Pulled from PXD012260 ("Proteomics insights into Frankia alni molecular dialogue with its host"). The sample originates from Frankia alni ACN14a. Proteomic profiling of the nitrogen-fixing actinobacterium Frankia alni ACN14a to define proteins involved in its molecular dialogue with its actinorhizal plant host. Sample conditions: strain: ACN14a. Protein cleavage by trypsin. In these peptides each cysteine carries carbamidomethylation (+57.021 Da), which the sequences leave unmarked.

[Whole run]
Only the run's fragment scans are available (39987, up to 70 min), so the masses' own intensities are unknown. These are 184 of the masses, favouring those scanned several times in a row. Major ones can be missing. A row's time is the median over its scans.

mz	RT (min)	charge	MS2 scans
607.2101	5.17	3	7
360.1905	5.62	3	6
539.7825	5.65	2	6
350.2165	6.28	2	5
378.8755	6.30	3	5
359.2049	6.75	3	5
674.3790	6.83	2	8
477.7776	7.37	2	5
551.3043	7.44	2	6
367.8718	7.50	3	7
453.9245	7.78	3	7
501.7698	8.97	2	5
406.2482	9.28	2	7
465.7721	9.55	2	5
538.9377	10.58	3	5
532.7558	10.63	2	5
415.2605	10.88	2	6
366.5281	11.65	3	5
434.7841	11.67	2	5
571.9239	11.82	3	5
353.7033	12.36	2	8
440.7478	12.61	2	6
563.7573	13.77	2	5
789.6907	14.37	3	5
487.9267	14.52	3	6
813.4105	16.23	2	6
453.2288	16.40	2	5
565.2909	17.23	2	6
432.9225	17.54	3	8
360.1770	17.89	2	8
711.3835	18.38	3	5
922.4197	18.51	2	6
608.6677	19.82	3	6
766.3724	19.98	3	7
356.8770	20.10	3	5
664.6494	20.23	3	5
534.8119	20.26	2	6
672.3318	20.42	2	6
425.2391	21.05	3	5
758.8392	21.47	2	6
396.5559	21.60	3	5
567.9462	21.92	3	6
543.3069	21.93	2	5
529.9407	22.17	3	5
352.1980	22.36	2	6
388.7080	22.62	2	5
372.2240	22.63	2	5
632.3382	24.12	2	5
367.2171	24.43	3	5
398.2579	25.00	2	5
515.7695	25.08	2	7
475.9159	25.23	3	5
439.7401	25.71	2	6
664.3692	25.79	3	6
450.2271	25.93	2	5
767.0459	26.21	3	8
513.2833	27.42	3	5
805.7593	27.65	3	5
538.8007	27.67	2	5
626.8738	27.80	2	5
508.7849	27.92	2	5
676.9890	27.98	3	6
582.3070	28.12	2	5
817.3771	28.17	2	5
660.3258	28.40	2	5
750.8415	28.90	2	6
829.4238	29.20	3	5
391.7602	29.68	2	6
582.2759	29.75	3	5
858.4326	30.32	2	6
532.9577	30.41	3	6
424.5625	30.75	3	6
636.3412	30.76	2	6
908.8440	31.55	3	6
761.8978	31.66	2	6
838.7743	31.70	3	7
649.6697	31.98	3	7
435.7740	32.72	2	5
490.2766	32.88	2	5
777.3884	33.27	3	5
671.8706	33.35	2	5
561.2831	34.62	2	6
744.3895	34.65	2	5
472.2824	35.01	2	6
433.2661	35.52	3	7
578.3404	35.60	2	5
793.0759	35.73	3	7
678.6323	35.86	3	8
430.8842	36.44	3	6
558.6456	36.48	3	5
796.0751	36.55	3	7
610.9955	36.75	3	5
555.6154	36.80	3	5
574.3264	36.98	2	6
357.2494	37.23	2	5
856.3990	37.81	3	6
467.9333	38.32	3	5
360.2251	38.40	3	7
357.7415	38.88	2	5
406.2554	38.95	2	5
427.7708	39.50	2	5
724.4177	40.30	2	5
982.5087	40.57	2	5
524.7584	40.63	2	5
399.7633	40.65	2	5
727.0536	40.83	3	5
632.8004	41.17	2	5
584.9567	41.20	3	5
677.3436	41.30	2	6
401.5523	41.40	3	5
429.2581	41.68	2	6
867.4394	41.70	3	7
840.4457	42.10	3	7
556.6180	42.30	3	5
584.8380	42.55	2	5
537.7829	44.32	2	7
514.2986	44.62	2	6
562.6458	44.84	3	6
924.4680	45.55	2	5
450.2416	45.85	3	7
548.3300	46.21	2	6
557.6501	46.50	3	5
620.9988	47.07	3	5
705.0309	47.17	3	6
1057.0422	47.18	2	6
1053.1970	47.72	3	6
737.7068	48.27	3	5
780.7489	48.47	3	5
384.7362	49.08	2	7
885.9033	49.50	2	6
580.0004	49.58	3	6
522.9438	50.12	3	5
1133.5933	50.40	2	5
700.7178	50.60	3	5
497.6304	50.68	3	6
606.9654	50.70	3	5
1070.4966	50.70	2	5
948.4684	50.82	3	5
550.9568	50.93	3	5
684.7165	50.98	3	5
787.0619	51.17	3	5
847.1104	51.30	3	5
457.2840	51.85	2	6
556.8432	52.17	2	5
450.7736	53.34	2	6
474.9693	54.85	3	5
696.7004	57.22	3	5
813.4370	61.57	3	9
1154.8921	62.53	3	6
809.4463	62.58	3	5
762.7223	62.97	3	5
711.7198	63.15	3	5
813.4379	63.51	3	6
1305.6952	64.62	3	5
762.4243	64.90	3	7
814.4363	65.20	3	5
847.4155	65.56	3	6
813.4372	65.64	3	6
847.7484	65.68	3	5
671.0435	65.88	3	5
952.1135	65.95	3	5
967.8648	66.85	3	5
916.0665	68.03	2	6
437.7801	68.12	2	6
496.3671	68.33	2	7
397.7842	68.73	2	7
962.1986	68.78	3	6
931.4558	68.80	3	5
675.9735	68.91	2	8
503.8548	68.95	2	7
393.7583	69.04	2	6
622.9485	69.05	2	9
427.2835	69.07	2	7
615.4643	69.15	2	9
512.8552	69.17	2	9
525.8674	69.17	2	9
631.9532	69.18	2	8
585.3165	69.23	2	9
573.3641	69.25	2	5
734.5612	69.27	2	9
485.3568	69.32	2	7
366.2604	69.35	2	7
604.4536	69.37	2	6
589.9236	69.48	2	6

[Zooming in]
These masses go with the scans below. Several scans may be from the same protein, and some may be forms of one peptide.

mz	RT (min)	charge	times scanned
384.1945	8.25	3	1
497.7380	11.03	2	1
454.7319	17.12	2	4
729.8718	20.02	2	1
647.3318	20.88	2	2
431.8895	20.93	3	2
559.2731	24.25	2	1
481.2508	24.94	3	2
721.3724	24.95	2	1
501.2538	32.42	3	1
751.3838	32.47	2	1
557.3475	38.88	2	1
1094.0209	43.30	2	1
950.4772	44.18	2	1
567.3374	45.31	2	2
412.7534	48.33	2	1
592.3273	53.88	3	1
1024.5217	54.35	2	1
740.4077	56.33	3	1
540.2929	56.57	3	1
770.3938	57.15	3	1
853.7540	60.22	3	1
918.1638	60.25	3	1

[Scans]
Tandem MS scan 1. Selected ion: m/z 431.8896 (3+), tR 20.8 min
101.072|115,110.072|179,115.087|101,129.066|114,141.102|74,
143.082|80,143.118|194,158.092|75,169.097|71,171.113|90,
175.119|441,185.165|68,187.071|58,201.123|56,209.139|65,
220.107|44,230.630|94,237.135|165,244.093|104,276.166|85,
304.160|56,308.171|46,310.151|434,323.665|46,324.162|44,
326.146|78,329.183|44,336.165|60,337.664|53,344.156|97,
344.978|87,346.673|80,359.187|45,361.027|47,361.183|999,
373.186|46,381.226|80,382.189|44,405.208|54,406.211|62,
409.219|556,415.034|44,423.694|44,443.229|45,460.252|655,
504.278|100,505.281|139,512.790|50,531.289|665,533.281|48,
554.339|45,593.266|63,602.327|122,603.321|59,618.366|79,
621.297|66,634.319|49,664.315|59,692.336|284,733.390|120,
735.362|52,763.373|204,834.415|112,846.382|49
Best hit: TAHVPDAAAVGER - 0.99
Peak labels: y3 (361.183); y5 (531.289); y4 (460.252); b4 (409.219); y1 (175.119); b3 (310.151); b7 (692.336); b8 (763.373); internal AV-CO (143.118); immonium H (110.072); internal HV (237.135); y6 (602.327); b9 (834.415); internal AA-CO (115.087); y3-NH3 (344.156); y4++ (230.630); internal AV (171.113); a4 (381.226); internal AA (143.082); b7++ (346.673); y1-NH3 (158.092); b6 (621.297); internal HV-CO (209.139); internal DA (187.071); y2 (304.160); b7-H2O++ (337.664); internal AHV (308.171); b8-H2O++ (373.186); y9++ (443.229); b8++ (382.189)

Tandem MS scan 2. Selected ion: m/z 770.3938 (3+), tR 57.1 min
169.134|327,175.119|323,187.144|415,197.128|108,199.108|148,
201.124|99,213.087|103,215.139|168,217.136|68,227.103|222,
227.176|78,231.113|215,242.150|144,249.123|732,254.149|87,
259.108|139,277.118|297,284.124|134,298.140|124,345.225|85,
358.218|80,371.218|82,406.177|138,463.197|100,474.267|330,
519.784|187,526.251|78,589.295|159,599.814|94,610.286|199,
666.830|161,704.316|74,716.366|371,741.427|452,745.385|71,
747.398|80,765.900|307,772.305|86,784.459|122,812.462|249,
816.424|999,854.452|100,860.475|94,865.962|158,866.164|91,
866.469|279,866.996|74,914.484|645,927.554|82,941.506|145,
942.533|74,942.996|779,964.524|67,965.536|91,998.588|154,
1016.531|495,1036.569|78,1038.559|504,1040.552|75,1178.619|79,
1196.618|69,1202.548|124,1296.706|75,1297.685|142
Best hit: not identified

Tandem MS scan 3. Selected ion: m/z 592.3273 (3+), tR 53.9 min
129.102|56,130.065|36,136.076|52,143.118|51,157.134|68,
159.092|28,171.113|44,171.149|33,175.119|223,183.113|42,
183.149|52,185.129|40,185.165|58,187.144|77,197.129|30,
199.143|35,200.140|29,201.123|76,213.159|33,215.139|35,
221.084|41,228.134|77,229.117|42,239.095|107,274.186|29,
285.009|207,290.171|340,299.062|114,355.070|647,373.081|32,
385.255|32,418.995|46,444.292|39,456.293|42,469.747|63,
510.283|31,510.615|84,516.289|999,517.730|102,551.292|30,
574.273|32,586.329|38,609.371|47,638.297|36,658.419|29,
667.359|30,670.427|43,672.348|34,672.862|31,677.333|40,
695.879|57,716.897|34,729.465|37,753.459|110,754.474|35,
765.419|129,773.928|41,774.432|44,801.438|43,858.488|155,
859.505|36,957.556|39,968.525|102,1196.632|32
Best hit: LDPLRLELMDFTRR - 0.90
Peak labels: y12+++ (516.289); y4++ (290.171); y1 (175.119); y12-NH3++ (765.419); a2 (201.123); y7++ (469.747); internal PLRLE (609.371); y12++ M+1 (774.432); b2 (229.117); y12++ (773.928); y5-NH3 (677.333); b11++ (672.348); b10 (1196.632)

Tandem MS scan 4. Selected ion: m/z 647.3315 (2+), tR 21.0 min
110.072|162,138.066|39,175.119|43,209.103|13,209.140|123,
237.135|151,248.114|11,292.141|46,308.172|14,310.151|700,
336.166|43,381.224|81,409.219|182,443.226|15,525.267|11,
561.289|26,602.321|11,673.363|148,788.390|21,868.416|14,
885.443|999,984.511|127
The same neutral mass as scan 1, at another charge and at about the same time. The peaks in common include scan 1's b3, b4, y1, y6 and y9++.
Best hit: TAHVPDAAAVGER - 0.99
Peak labels: y9 (885.443); b3 (310.151); b4 (409.219); immonium H (110.072); internal HV (237.135); y7 (673.363); y10 (984.511); internal HV-CO (209.140); a4 (381.224); b3-H2O (292.141); y1 (175.119); y11++ (561.289); y8 (788.390); y9++ (443.226); internal AHV (308.172); y9-NH3 (868.416); internal AH (209.103); internal PDAAAV (525.267); y6 (602.321)

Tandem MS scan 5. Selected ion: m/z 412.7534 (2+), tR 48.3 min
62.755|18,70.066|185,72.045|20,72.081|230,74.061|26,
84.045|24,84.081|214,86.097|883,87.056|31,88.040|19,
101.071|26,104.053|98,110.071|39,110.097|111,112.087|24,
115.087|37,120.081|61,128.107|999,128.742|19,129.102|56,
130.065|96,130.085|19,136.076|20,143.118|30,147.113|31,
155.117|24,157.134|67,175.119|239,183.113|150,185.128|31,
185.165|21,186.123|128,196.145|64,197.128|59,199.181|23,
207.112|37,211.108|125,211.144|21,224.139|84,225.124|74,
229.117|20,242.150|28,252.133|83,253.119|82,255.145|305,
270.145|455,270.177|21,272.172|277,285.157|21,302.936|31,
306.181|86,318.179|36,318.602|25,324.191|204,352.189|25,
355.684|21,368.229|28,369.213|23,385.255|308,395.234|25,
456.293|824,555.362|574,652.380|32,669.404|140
Best hit: no peptide assigned

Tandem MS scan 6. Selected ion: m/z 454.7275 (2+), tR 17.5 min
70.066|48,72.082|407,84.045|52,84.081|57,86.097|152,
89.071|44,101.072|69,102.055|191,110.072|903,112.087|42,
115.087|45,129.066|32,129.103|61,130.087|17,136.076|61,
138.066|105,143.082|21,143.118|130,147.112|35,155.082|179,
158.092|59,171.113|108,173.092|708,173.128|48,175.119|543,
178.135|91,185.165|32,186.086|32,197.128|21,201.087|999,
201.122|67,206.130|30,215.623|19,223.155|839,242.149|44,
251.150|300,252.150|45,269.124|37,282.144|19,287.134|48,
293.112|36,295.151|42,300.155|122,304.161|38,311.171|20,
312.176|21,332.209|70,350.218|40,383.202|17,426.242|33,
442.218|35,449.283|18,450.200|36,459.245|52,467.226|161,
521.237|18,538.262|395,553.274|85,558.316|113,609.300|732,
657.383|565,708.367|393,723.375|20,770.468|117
Best hit: AEVAAYER - 0.99
Peak labels: b2 (201.087); y5 (609.300); a2 (173.092); y1 (175.119); immonium V (72.082); y4 (538.262); y6 (708.367); immonium E (102.055); y3 (467.226); internal VA-CO (143.118); b3 (300.155); internal VA (171.113); immonium Y (136.076); y1-NH3 (158.092); immonium E-H2O (84.045); y2-NH3 (287.134); internal AA-CO (115.087); internal VAA (242.149); immonium R-NH3 (112.087); y2 (304.161); y3-NH3 (450.200); internal YE (293.112); internal AA (143.082); b3-H2O (282.144); y4-NH3 (521.237)

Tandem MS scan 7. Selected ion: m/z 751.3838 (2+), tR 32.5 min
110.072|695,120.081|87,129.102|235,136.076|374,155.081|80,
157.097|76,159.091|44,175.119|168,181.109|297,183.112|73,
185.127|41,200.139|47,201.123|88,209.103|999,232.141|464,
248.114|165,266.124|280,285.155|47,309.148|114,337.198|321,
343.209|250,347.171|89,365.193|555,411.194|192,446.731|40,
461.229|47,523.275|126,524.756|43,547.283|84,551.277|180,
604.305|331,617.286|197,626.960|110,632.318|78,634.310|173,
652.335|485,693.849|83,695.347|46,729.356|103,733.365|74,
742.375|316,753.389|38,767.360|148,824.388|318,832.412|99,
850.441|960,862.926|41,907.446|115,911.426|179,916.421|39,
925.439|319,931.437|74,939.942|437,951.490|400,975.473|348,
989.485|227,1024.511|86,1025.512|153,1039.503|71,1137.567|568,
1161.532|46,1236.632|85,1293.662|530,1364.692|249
Best hit: HAGVWTPTPPDRAP - 0.99
Peak labels: b2 (209.103); y8 (850.441); immonium H (110.072); y10 (1137.567); b4 (365.193); y12 (1293.662); y6 (652.335); y9 (951.490); a4 (337.198); prec-H2O++ (742.375); a2 (181.109); b3 (266.124); y3 (343.209); y13 (1364.692); internal GV-CO (129.102); b5 (551.277); b6-H2O (634.310); b3-H2O (248.114); a5 (523.275); b8-H2O (832.412); y11 (1236.632); b13++ (693.849); internal GV (157.097); immonium W (159.091); y7 (753.389)

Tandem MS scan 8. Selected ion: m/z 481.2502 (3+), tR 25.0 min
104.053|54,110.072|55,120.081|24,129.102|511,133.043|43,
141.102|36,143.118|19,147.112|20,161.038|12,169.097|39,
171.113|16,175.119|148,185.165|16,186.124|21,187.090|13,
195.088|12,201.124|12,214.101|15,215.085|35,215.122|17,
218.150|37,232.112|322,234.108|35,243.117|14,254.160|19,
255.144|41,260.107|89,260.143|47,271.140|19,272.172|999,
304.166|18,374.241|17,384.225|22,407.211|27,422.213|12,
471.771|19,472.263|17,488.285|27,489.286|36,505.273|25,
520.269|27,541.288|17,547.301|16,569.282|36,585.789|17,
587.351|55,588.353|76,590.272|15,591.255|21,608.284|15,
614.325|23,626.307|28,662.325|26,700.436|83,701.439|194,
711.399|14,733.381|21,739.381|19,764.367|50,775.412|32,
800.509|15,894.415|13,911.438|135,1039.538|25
Best hit: MKFGVQHGIGDPR - 0.90
Peak labels: y2 (272.172); y1 (175.119); immonium H (110.072); immonium M (104.053); b2 (260.143); y2-NH3 (255.144); b3 (407.211); immonium F (120.081); y6 (614.325); y7-H2O (733.381); y2-H2O (254.160); internal FGV (304.166); b11++ (585.789); y4-NH3++ (214.101); b2-NH3 (243.117); internal GVQH (422.213)

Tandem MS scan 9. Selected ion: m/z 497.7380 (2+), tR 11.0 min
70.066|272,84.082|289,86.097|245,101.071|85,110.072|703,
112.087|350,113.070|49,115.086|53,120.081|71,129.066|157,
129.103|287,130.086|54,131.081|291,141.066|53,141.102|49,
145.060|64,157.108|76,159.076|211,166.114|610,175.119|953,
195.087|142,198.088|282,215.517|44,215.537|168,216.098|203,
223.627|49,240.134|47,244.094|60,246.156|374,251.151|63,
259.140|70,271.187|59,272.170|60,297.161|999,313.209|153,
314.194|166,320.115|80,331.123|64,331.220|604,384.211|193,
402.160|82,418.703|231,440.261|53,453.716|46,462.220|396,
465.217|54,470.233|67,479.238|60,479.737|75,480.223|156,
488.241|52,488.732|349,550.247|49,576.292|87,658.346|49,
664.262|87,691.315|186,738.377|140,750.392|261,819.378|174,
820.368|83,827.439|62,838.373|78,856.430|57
Best hit: ASGADFDRR - 0.99
Peak labels: y4++ (297.161); y1 (175.119); y2 (331.220); y8++ (462.220); immonium R-NH3 (112.087); prec-H2O++ (488.732); a2 (131.081); b3-H2O (198.088); y7++ (418.703); b2 (159.076); b3 (216.098); y5-NH3 (691.315); y7-NH3 (819.378); y2-NH3 (314.194); internal GA (129.066); y2-H2O (313.209); b7 (664.262); y4-NH3 (576.292); internal GA-CO (101.071); b8 (820.368); b5 (402.160); y1-H2O (157.108); immonium F (120.081); internal SG (145.060); internal SGAD (331.123); internal GAD (244.094); b2-H2O (141.066)

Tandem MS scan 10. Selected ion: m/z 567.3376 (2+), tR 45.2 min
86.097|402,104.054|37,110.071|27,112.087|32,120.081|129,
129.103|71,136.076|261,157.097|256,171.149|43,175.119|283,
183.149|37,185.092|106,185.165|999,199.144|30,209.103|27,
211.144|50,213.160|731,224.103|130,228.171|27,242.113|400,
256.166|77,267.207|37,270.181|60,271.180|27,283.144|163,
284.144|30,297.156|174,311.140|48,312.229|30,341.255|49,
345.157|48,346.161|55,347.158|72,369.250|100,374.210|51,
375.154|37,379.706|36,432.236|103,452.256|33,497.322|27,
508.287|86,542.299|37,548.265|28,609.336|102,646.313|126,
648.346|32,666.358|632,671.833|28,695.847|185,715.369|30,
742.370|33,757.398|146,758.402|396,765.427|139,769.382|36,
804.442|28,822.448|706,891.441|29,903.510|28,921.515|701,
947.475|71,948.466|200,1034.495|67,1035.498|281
Best hit: LVVGVGTGYLR - 0.99
Peak labels: a2 (185.165); b2 (213.160); y8 (822.448); y9 (921.515); y6 (666.358); immonium L/I (86.097); y1 (175.119); immonium Y (136.076); internal VG (157.097); y7 (765.427); y5 (609.336); b4 (369.250); y4 (508.287); internal VVG (256.166); internal VG-CO (129.103); y7-H2O++ (374.210); a4 (341.255); internal VV-CO (171.149); y9-H2O++ (452.256); immonium R-NH3 (112.087); y6-H2O (648.346); internal VV (199.144); b3 (312.229); y8-H2O (804.442); y9-H2O (903.510); y2-NH3 (271.180)

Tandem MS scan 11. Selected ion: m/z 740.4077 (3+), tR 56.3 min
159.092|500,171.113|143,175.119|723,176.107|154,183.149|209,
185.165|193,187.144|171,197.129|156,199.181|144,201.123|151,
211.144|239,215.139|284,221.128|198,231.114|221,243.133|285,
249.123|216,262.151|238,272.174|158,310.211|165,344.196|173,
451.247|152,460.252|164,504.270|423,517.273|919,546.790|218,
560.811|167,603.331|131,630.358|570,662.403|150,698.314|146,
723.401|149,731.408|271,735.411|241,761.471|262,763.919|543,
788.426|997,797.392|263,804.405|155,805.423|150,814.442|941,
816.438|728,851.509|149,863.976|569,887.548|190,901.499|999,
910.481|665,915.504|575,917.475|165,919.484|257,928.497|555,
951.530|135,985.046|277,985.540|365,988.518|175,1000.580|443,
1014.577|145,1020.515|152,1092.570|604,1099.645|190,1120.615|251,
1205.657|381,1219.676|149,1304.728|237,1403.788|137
Best hit: LVQHLAVTDDLVVWIGTSPR - 0.99
Peak labels: y5 (517.273); y7 (816.438); y1 (175.119); b10 (1092.570); y8 (915.504); y6 (630.358); immonium W (159.092); b11 (1205.657); b7 (761.471); b12 (1304.728); b10++ (546.790); a2 (185.165); y4 (460.252); y2 (272.174); b6 (662.403); y9 (1014.577); b13 (1403.788); b11++ (603.331)

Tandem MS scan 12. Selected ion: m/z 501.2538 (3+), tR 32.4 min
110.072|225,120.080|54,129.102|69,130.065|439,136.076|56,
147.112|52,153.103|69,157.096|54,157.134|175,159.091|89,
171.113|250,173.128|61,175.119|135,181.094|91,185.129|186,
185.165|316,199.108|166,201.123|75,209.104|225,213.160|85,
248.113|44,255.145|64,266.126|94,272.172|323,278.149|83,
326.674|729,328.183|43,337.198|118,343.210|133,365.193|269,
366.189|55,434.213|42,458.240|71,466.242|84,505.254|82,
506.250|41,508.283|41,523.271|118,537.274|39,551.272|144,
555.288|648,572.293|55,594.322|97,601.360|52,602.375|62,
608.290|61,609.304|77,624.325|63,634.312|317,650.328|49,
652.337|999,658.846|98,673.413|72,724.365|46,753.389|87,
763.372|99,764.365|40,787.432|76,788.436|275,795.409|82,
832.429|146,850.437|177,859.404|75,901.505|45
The same neutral mass as scan 7, at another charge and at about the same time. Recurring here: scan 7's b2, b3, b4, b5, y3, y6 and y7.
Best hit: HAGVWTPTPPDRAP - 0.90
Peak labels: y6 (652.337); y6++ (326.674); y5 (555.288); b6-H2O (634.312); b4 (365.193); internal TP-CO (171.113); immonium H (110.072); b2 (209.104); b8 (850.437); internal TP (199.108); y8-H2O (832.429); b5 (551.272); y3 (343.210); a4 (337.198); b3 (266.126); immonium W (159.091); y7 (753.389); internal PPDR (466.242); y5++ (278.149); y4 (458.240); internal GV-CO (129.102); b7-H2O++ (366.189); internal GV (157.096); b3-H2O (248.113); y5-H2O (537.274)

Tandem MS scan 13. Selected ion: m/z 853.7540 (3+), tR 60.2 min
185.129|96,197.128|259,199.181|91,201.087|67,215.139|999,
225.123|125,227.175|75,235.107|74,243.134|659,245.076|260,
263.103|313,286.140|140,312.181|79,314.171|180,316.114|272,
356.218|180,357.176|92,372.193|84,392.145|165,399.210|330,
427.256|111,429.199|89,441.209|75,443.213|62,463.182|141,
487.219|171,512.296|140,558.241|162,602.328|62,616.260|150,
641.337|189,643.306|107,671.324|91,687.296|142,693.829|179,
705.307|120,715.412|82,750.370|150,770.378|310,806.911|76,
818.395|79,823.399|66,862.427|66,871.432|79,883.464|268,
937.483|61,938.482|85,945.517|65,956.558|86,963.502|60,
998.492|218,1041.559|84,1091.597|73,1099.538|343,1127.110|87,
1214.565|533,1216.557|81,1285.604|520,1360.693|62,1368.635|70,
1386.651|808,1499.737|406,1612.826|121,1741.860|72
Best hit: ELFDEALEILTADTDIEEISHR - 0.99
Peak labels: a2 (215.139); y12 (1386.651); b2 (243.134); y10 (1214.565); y11 (1285.604); y13 (1499.737); y9 (1099.538); y3 (399.210); internal FD (263.103); y6 (770.378); internal DEA (316.114); y7 (883.464); internal DE (245.076); y8 (998.492); y5 (641.337); internal EAL (314.171); internal LEI (356.218); y12++ (693.829); b4-H2O (487.219); internal FDE (392.145); b5-H2O (616.260); y13++ (750.370); b6-H2O (687.296); internal FDEA (463.182); y4 (512.296); b2-H2O (225.123); y14 (1612.826); b6 (705.307); internal ALEI (427.256); y11++ (643.306); internal AL (185.129); internal IL-CO (199.181); internal DEAL (429.199); b3-H2O (372.193); y2 (312.181); b7 (818.395); y15++ (871.432); y14++ (806.911); internal IL (227.175); internal FD-CO (235.107); y15 (1741.860); y12-H2O (1368.635); internal EA (201.087); y15-H2O++ (862.427); internal EALE (443.213); y17++ (963.502)

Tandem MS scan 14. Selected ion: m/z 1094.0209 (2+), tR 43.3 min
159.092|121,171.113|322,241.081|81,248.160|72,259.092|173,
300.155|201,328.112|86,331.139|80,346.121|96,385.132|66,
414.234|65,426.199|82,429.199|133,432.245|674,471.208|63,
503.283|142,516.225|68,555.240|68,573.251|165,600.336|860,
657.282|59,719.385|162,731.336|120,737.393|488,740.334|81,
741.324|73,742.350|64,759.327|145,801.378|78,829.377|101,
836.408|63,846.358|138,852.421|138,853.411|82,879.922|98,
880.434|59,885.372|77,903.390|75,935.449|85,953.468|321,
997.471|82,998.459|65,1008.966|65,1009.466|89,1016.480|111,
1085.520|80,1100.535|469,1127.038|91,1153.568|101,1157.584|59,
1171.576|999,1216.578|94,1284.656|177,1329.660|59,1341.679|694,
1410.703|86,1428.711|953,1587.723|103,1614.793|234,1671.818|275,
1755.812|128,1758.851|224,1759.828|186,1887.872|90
Best hit: AVEESGWSGIAFTDHPAPSTK - 0.99
Peak labels: y11 (1171.576); y14 (1428.711); y6 (600.336); y13 (1341.679); y4 (432.245); y7 (737.393); y10 (1100.535); b2 (171.113); y9 (953.468); y16 (1671.818); y15 (1614.793); y17 (1758.851); b3 (300.155); y12 (1284.656); internal EE (259.092); b6 (573.251); y7-H2O (719.385); b7 (759.327); y5 (503.283); y8 (852.421); b8 (846.358); b4 (429.199); b17 (1755.812); immonium W (159.092); a7 (731.336); b10 (1016.480); b15 (1587.723); y11-H2O (1153.568); y17++ (879.922); b12-H2O (1216.578); y18 (1887.872); y19++ M+1 (1009.466); y14-H2O (1410.703); y9-H2O (935.449); internal EE-H2O (241.081); internal SGW (331.139); prec-NH3++ (1085.520); b9-H2O (885.372); b9 (903.390); b7-H2O (741.324); y2 (248.160); b6-H2O (555.240); b5 (516.225); y19++ (1008.966); y4-H2O (414.234); b10-H2O (998.459); y16++ (836.408)

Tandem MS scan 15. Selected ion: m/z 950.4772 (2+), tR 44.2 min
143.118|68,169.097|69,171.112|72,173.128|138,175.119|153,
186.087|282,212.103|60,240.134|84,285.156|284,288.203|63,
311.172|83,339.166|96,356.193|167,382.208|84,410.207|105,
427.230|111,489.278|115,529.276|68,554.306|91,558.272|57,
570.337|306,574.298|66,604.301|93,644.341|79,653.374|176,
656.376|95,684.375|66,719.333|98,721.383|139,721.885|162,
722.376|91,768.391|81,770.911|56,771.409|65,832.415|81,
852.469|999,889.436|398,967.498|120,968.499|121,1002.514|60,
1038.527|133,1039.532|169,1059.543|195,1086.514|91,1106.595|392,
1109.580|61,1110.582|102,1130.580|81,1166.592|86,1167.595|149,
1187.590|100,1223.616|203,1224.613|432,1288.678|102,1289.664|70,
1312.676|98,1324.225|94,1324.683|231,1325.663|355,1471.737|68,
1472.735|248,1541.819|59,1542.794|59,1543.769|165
Best hit: RSSPPSTGALYPDLPGER - 0.60
Peak labels: y14 (1472.735); y9 (1059.543); y1 (175.119); y11 (1187.590); y10 (1130.580)

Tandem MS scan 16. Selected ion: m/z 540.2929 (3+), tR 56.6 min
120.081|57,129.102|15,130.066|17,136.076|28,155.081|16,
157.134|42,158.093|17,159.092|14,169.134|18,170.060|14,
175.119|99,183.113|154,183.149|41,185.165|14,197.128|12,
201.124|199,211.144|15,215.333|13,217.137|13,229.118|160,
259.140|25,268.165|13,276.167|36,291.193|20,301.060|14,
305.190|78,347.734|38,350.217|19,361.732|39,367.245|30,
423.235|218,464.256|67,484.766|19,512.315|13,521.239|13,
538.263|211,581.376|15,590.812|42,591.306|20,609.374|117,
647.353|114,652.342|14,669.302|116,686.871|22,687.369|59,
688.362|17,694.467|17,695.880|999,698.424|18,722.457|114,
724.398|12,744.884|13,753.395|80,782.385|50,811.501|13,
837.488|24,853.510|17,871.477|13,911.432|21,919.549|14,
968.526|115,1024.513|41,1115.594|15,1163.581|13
Against scan 3, this peptide measures about 156.10 Da lighter. The peaks in common include scan 3's b2 and y1. Shifted by that mass, divided by the ion's charge: scan 3's y12++ to 695.880 (y11++ here), y12+++ to 464.256 (y11+++ here).
Best hit: LDPLRLELMDFTR - 0.99
Peak labels: y11++ (695.880); y3 (423.235); y4 (538.263); a2 (201.124); b2 (229.118); internal PLRLE (609.374); y5 (669.302); internal PLRLEL (722.457); y10++ (647.353); y1 (175.119); y12++ (753.395); y11+++ (464.256); y11-NH3++ (687.369); immonium F (120.081); y6 (782.385); y9++ (590.812); y8 (1024.513); internal PL-CO (183.149); y2 (276.167); internal PLR (367.245); y2-NH3 (259.140); b7 (837.488); y11-H2O++ (686.871); y7 (911.432); y1-NH3 (158.093); internal PL (211.144); y4-NH3 (521.239); y9-NH3 (1163.581); y12-NH3++ (744.884)

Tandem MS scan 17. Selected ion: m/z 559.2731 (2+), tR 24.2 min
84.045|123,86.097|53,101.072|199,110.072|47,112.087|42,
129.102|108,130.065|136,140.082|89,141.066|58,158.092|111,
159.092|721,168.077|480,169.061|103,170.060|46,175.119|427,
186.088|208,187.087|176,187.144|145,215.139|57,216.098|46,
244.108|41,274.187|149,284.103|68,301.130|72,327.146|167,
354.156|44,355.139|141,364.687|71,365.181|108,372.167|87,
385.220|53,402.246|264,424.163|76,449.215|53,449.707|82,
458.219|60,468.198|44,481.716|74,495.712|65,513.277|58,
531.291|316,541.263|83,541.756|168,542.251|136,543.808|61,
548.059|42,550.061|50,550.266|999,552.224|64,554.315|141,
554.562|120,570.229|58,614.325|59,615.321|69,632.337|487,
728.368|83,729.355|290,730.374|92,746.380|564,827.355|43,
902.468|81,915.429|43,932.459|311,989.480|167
Best hit: QGWNTEQVR - 0.99
Peak labels: prec-H2O++ (550.266); immonium W (159.092); y6 (746.380); y5 (632.337); b2-H2O (168.077); y1 (175.119); y4 (531.291); y7 (932.459); y6-NH3 (729.355); y3 (402.246); b2 (186.088); a1 (101.072); y8 (989.480); y2 (274.187); b3-NH3 (355.139); immonium E-H2O (84.045); a2 (158.092); y6-NH3++ (365.181); b2-NH3 (169.061); b3 (372.167); y6-H2O (728.368); internal WN (301.130); y6-H2O++ (364.687); y7-NH3++ (458.219); y5-H2O (614.325); b5-NH3 (570.229); y4-H2O (513.277); y3-NH3 (385.220); internal NT (216.098); b3-H2O (354.156); b4-H2O (468.198); y7-NH3 (915.429); immonium R-NH3 (112.087); internal GW (244.108)

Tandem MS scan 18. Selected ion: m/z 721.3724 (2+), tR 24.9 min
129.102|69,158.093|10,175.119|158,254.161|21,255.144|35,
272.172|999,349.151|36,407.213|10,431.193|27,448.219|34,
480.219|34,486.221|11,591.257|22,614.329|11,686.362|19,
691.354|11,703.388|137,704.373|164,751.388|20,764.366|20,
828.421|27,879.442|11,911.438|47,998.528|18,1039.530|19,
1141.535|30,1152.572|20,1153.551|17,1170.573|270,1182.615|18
Same neutral mass as scan 8, at another charge and at about the same time. Recurring here: that scan's b3, y1, y2 and y6.
Best hit: MKFGVQHGIGDPR - 0.95
Peak labels: y2 (272.172); b11 (1170.573); y1 (175.119); y2-NH3 (255.144); b7 (828.421); y2-H2O (254.161); y7 (751.388); b11-H2O (1152.572); b9 (998.528); y11 (1182.615); b11-NH3 (1153.551); b6 (691.354); y6 (614.329); y8 (879.442); y1-NH3 (158.093); b3 (407.213)

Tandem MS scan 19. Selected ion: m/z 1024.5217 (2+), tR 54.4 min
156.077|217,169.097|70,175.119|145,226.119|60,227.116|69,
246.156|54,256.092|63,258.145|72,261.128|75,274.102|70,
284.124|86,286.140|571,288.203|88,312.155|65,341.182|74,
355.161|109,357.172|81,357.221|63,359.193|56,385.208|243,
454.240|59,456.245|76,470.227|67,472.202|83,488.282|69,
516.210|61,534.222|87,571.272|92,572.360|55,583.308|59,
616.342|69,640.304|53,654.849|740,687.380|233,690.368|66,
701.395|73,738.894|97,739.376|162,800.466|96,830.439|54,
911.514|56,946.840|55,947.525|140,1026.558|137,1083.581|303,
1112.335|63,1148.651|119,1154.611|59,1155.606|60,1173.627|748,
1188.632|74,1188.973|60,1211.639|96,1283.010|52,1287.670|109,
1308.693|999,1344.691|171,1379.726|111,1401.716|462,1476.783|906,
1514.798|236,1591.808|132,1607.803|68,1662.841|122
Best hit: ADVVADPAPGAGPVEEALAAAR via the M+1 peak - 0.90
Peak labels: y14 (1308.693); y16 (1476.783); y14++ (654.849); b3 (286.140); y11 (1083.581); b4 (385.208); y1 (175.119); y10 (1026.558); y17 (1591.808); y18 (1662.841); y15 (1379.726); internal ADPA (355.161); y16++ (738.894); y13 (1211.639); b6 (571.272); internal ADP (284.124); b5 (456.245); y7 (701.395); a3 (258.145); internal PA (169.097); y15++ (690.368); y12 M+1 (1155.606); internal APG (226.119); y12 (1154.611); y2 (246.156); y8 (830.439)

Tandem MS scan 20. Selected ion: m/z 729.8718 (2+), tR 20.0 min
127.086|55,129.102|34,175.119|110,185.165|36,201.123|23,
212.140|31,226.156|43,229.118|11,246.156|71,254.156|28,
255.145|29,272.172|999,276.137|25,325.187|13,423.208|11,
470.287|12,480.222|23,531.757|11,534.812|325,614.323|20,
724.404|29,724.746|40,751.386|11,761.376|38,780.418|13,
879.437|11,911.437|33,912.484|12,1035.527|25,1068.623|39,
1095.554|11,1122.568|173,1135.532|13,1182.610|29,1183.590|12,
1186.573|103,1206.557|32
Best hit: M[Oxidation]KFGVQHGIGDPR via the M+1 peak - 0.99
Peak labels: y2 (272.172); b11-CH4SO (1122.568); y1 (175.119); b11 (1186.573); b2-CH4SO (212.140); y2-NH3 (255.145); y11 (1182.610); y10 (1035.527); b2 (276.137); b4 (480.222); y6 (614.323); b7-CH4SO (780.418); b3 (423.208); y7 (751.386); y8 (879.437)

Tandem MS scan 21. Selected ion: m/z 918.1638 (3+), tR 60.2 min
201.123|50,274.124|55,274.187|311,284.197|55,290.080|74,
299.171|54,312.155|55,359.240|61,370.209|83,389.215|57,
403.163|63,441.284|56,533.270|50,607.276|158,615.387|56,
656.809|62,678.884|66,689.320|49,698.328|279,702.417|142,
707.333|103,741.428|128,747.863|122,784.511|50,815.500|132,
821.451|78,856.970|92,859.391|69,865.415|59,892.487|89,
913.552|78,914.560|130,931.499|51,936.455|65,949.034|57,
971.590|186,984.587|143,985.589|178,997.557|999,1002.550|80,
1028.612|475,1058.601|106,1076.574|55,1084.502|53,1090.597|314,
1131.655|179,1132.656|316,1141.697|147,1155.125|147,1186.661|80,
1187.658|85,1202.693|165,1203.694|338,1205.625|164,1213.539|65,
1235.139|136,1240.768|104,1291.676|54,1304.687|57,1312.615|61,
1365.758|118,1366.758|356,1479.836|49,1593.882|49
Best hit: DATTAAGRDPQEVTVVLGGVLSLIDVR - 0.99
Peak labels: y10 (1028.612); y2 (274.187); b14-H2O++ (698.328); y9 (971.590); b12++ (607.276); y11 (1141.697); y6 (702.417); y7 (815.500); y8 (914.560); b15-H2O++ (747.863); y12 (1240.768); b14++ (707.333); b9 (859.391); b12 (1213.539); b13++ (656.809); b13 (1312.615); y3 (389.215); y5 (615.387); b11 (1084.502)

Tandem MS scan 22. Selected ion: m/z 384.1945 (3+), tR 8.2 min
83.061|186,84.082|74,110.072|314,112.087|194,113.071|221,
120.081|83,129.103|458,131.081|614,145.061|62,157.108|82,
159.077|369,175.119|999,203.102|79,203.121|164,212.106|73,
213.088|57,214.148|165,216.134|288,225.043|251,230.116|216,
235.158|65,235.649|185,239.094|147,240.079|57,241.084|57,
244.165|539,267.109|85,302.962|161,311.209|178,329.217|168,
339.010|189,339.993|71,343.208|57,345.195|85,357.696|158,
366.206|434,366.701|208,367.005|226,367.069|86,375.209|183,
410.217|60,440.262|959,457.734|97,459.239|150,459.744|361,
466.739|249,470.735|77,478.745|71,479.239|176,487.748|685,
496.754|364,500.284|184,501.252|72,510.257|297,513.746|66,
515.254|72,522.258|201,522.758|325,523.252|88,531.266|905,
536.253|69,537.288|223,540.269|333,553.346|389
Relative to scan 9, this peptide measures about 156.10 Da heavier. Shared peaks include that scan's b2 and y1. Shifted by that mass, divided by the ion's charge: that scan's y4++ to 375.209 (y5++ here), y7++ to 496.754 (y8++ here), y8++ to 540.269 (y9++ here).
Best hit: ASGADFDRRR - 0.90
Peak labels: y1 (175.119); y9-H2O++ (531.266); y8-H2O++ (487.748); a2 (131.081); y3++ (244.165); y5-H2O++ (366.206); b2 (159.077); y8++ (496.754); y9++ (540.269); y5-NH3++ (366.701); immonium R-NH3 (112.087); y3-NH3++ (235.649); y5++ (375.209); y7-H2O++ (459.239); immonium F (120.081); y1-H2O (157.108); internal SG (145.061)

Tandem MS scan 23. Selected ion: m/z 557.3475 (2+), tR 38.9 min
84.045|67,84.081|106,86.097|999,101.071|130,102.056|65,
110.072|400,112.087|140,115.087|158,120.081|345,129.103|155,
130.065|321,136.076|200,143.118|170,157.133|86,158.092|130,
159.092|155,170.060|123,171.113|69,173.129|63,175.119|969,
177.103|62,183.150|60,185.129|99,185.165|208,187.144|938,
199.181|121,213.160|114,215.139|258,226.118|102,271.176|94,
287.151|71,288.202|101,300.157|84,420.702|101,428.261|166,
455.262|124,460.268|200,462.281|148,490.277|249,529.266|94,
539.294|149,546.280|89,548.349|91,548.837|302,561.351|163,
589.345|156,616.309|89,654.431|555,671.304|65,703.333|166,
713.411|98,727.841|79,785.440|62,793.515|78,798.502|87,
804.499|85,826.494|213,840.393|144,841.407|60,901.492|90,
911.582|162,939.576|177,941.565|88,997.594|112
Best hit: VGFRPVGILR - 0.90
Peak labels: immonium L/I (86.097); y1 (175.119); y6 (654.431); immonium F (120.081); prec-NH3++ (548.837); b8 (826.494); b4 (460.268); b9 (939.576); a9 (911.582); a2 (129.103); immonium R-NH3 (112.087); y1-NH3 (158.092); y9-NH3 (997.594); y2 (288.202); b7 (713.411); y2-NH3 (271.176); prec-H2O++ (548.349); a8 (798.502)

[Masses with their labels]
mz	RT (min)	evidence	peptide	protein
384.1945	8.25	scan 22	ASGADFDRRR	Dehydrogenase (Q0RMZ8)
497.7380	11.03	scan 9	ASGADFDRR	Dehydrogenase (Q0RMZ8)
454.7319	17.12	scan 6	AEVAAYER	Dehydrogenase (Q0RMZ8)
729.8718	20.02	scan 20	M[Oxidation]KFGVQHGIGDPR via the M+1 peak	Dehydrogenase (Q0RMZ8)
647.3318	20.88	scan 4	TAHVPDAAAVGER	Dehydrogenase (Q0RMZ8)
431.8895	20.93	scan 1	TAHVPDAAAVGER	Dehydrogenase (Q0RMZ8)
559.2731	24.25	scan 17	QGWNTEQVR	Dehydrogenase (Q0RMZ8)
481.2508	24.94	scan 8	MKFGVQHGIGDPR	Dehydrogenase (Q0RMZ8)
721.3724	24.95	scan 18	MKFGVQHGIGDPR	Dehydrogenase (Q0RMZ8)
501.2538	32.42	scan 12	HAGVWTPTPPDRAP	Uncharacterized stress protein (Q0RGB9)
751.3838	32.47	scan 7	HAGVWTPTPPDRAP	Uncharacterized stress protein (Q0RGB9)
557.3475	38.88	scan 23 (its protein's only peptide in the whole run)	VGFRPVGILR	Aminoglycoside 6'-N-acetyltransferase (Q0RMY6) (rests on one peptide)
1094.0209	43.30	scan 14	AVEESGWSGIAFTDHPAPSTK	Dehydrogenase (Q0RMZ8)
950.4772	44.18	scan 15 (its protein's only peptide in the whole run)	RSSPPSTGALYPDLPGER (uncertain)	Glycosyltransferase subfamily 4-like N-terminal domain-containing protein (Q0RF31), if the peptide is right (rests on one peptide)
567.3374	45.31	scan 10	LVVGVGTGYLR	Dehydrogenase (Q0RMZ8)
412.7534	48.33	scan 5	unassigned	-
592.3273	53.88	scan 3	LDPLRLELMDFTRR	Uncharacterized stress protein (Q0RGB9)
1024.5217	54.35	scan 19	ADVVADPAPGAGPVEEALAAAR via the M+1 peak	Uncharacterized stress protein (Q0RGB9)
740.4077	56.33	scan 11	LVQHLAVTDDLVVWIGTSPR	Uncharacterized stress protein (Q0RGB9)
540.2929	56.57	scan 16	LDPLRLELMDFTR	Uncharacterized stress protein (Q0RGB9)
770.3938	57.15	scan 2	unassigned	-
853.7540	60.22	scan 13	ELFDEALEILTADTDIEEISHR	Dehydrogenase (Q0RMZ8)
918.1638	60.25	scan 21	DATTAAGRDPQEVTVVLGGVLSLIDVR	Dehydrogenase (Q0RMZ8)

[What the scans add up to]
- Scans 1, 4, 6, 8, 9, 10, 13, 14, 17, 18, 20, 21 and 22: 10 peptides of Dehydrogenase (FRAAL2449, Q0RMZ8). These scans cover residues 1-13, 30-50, 108-118, 123-154, 212-224 and 230-273 of its 307 residues.
- Scans 3, 7, 11, 12, 16 and 19: 5 peptides of Uncharacterized stress protein (FRAAL4828, Q0RGB9). These scans cover residues 2-23, 48-67, 136-149 and 165-178 of its 178 residues.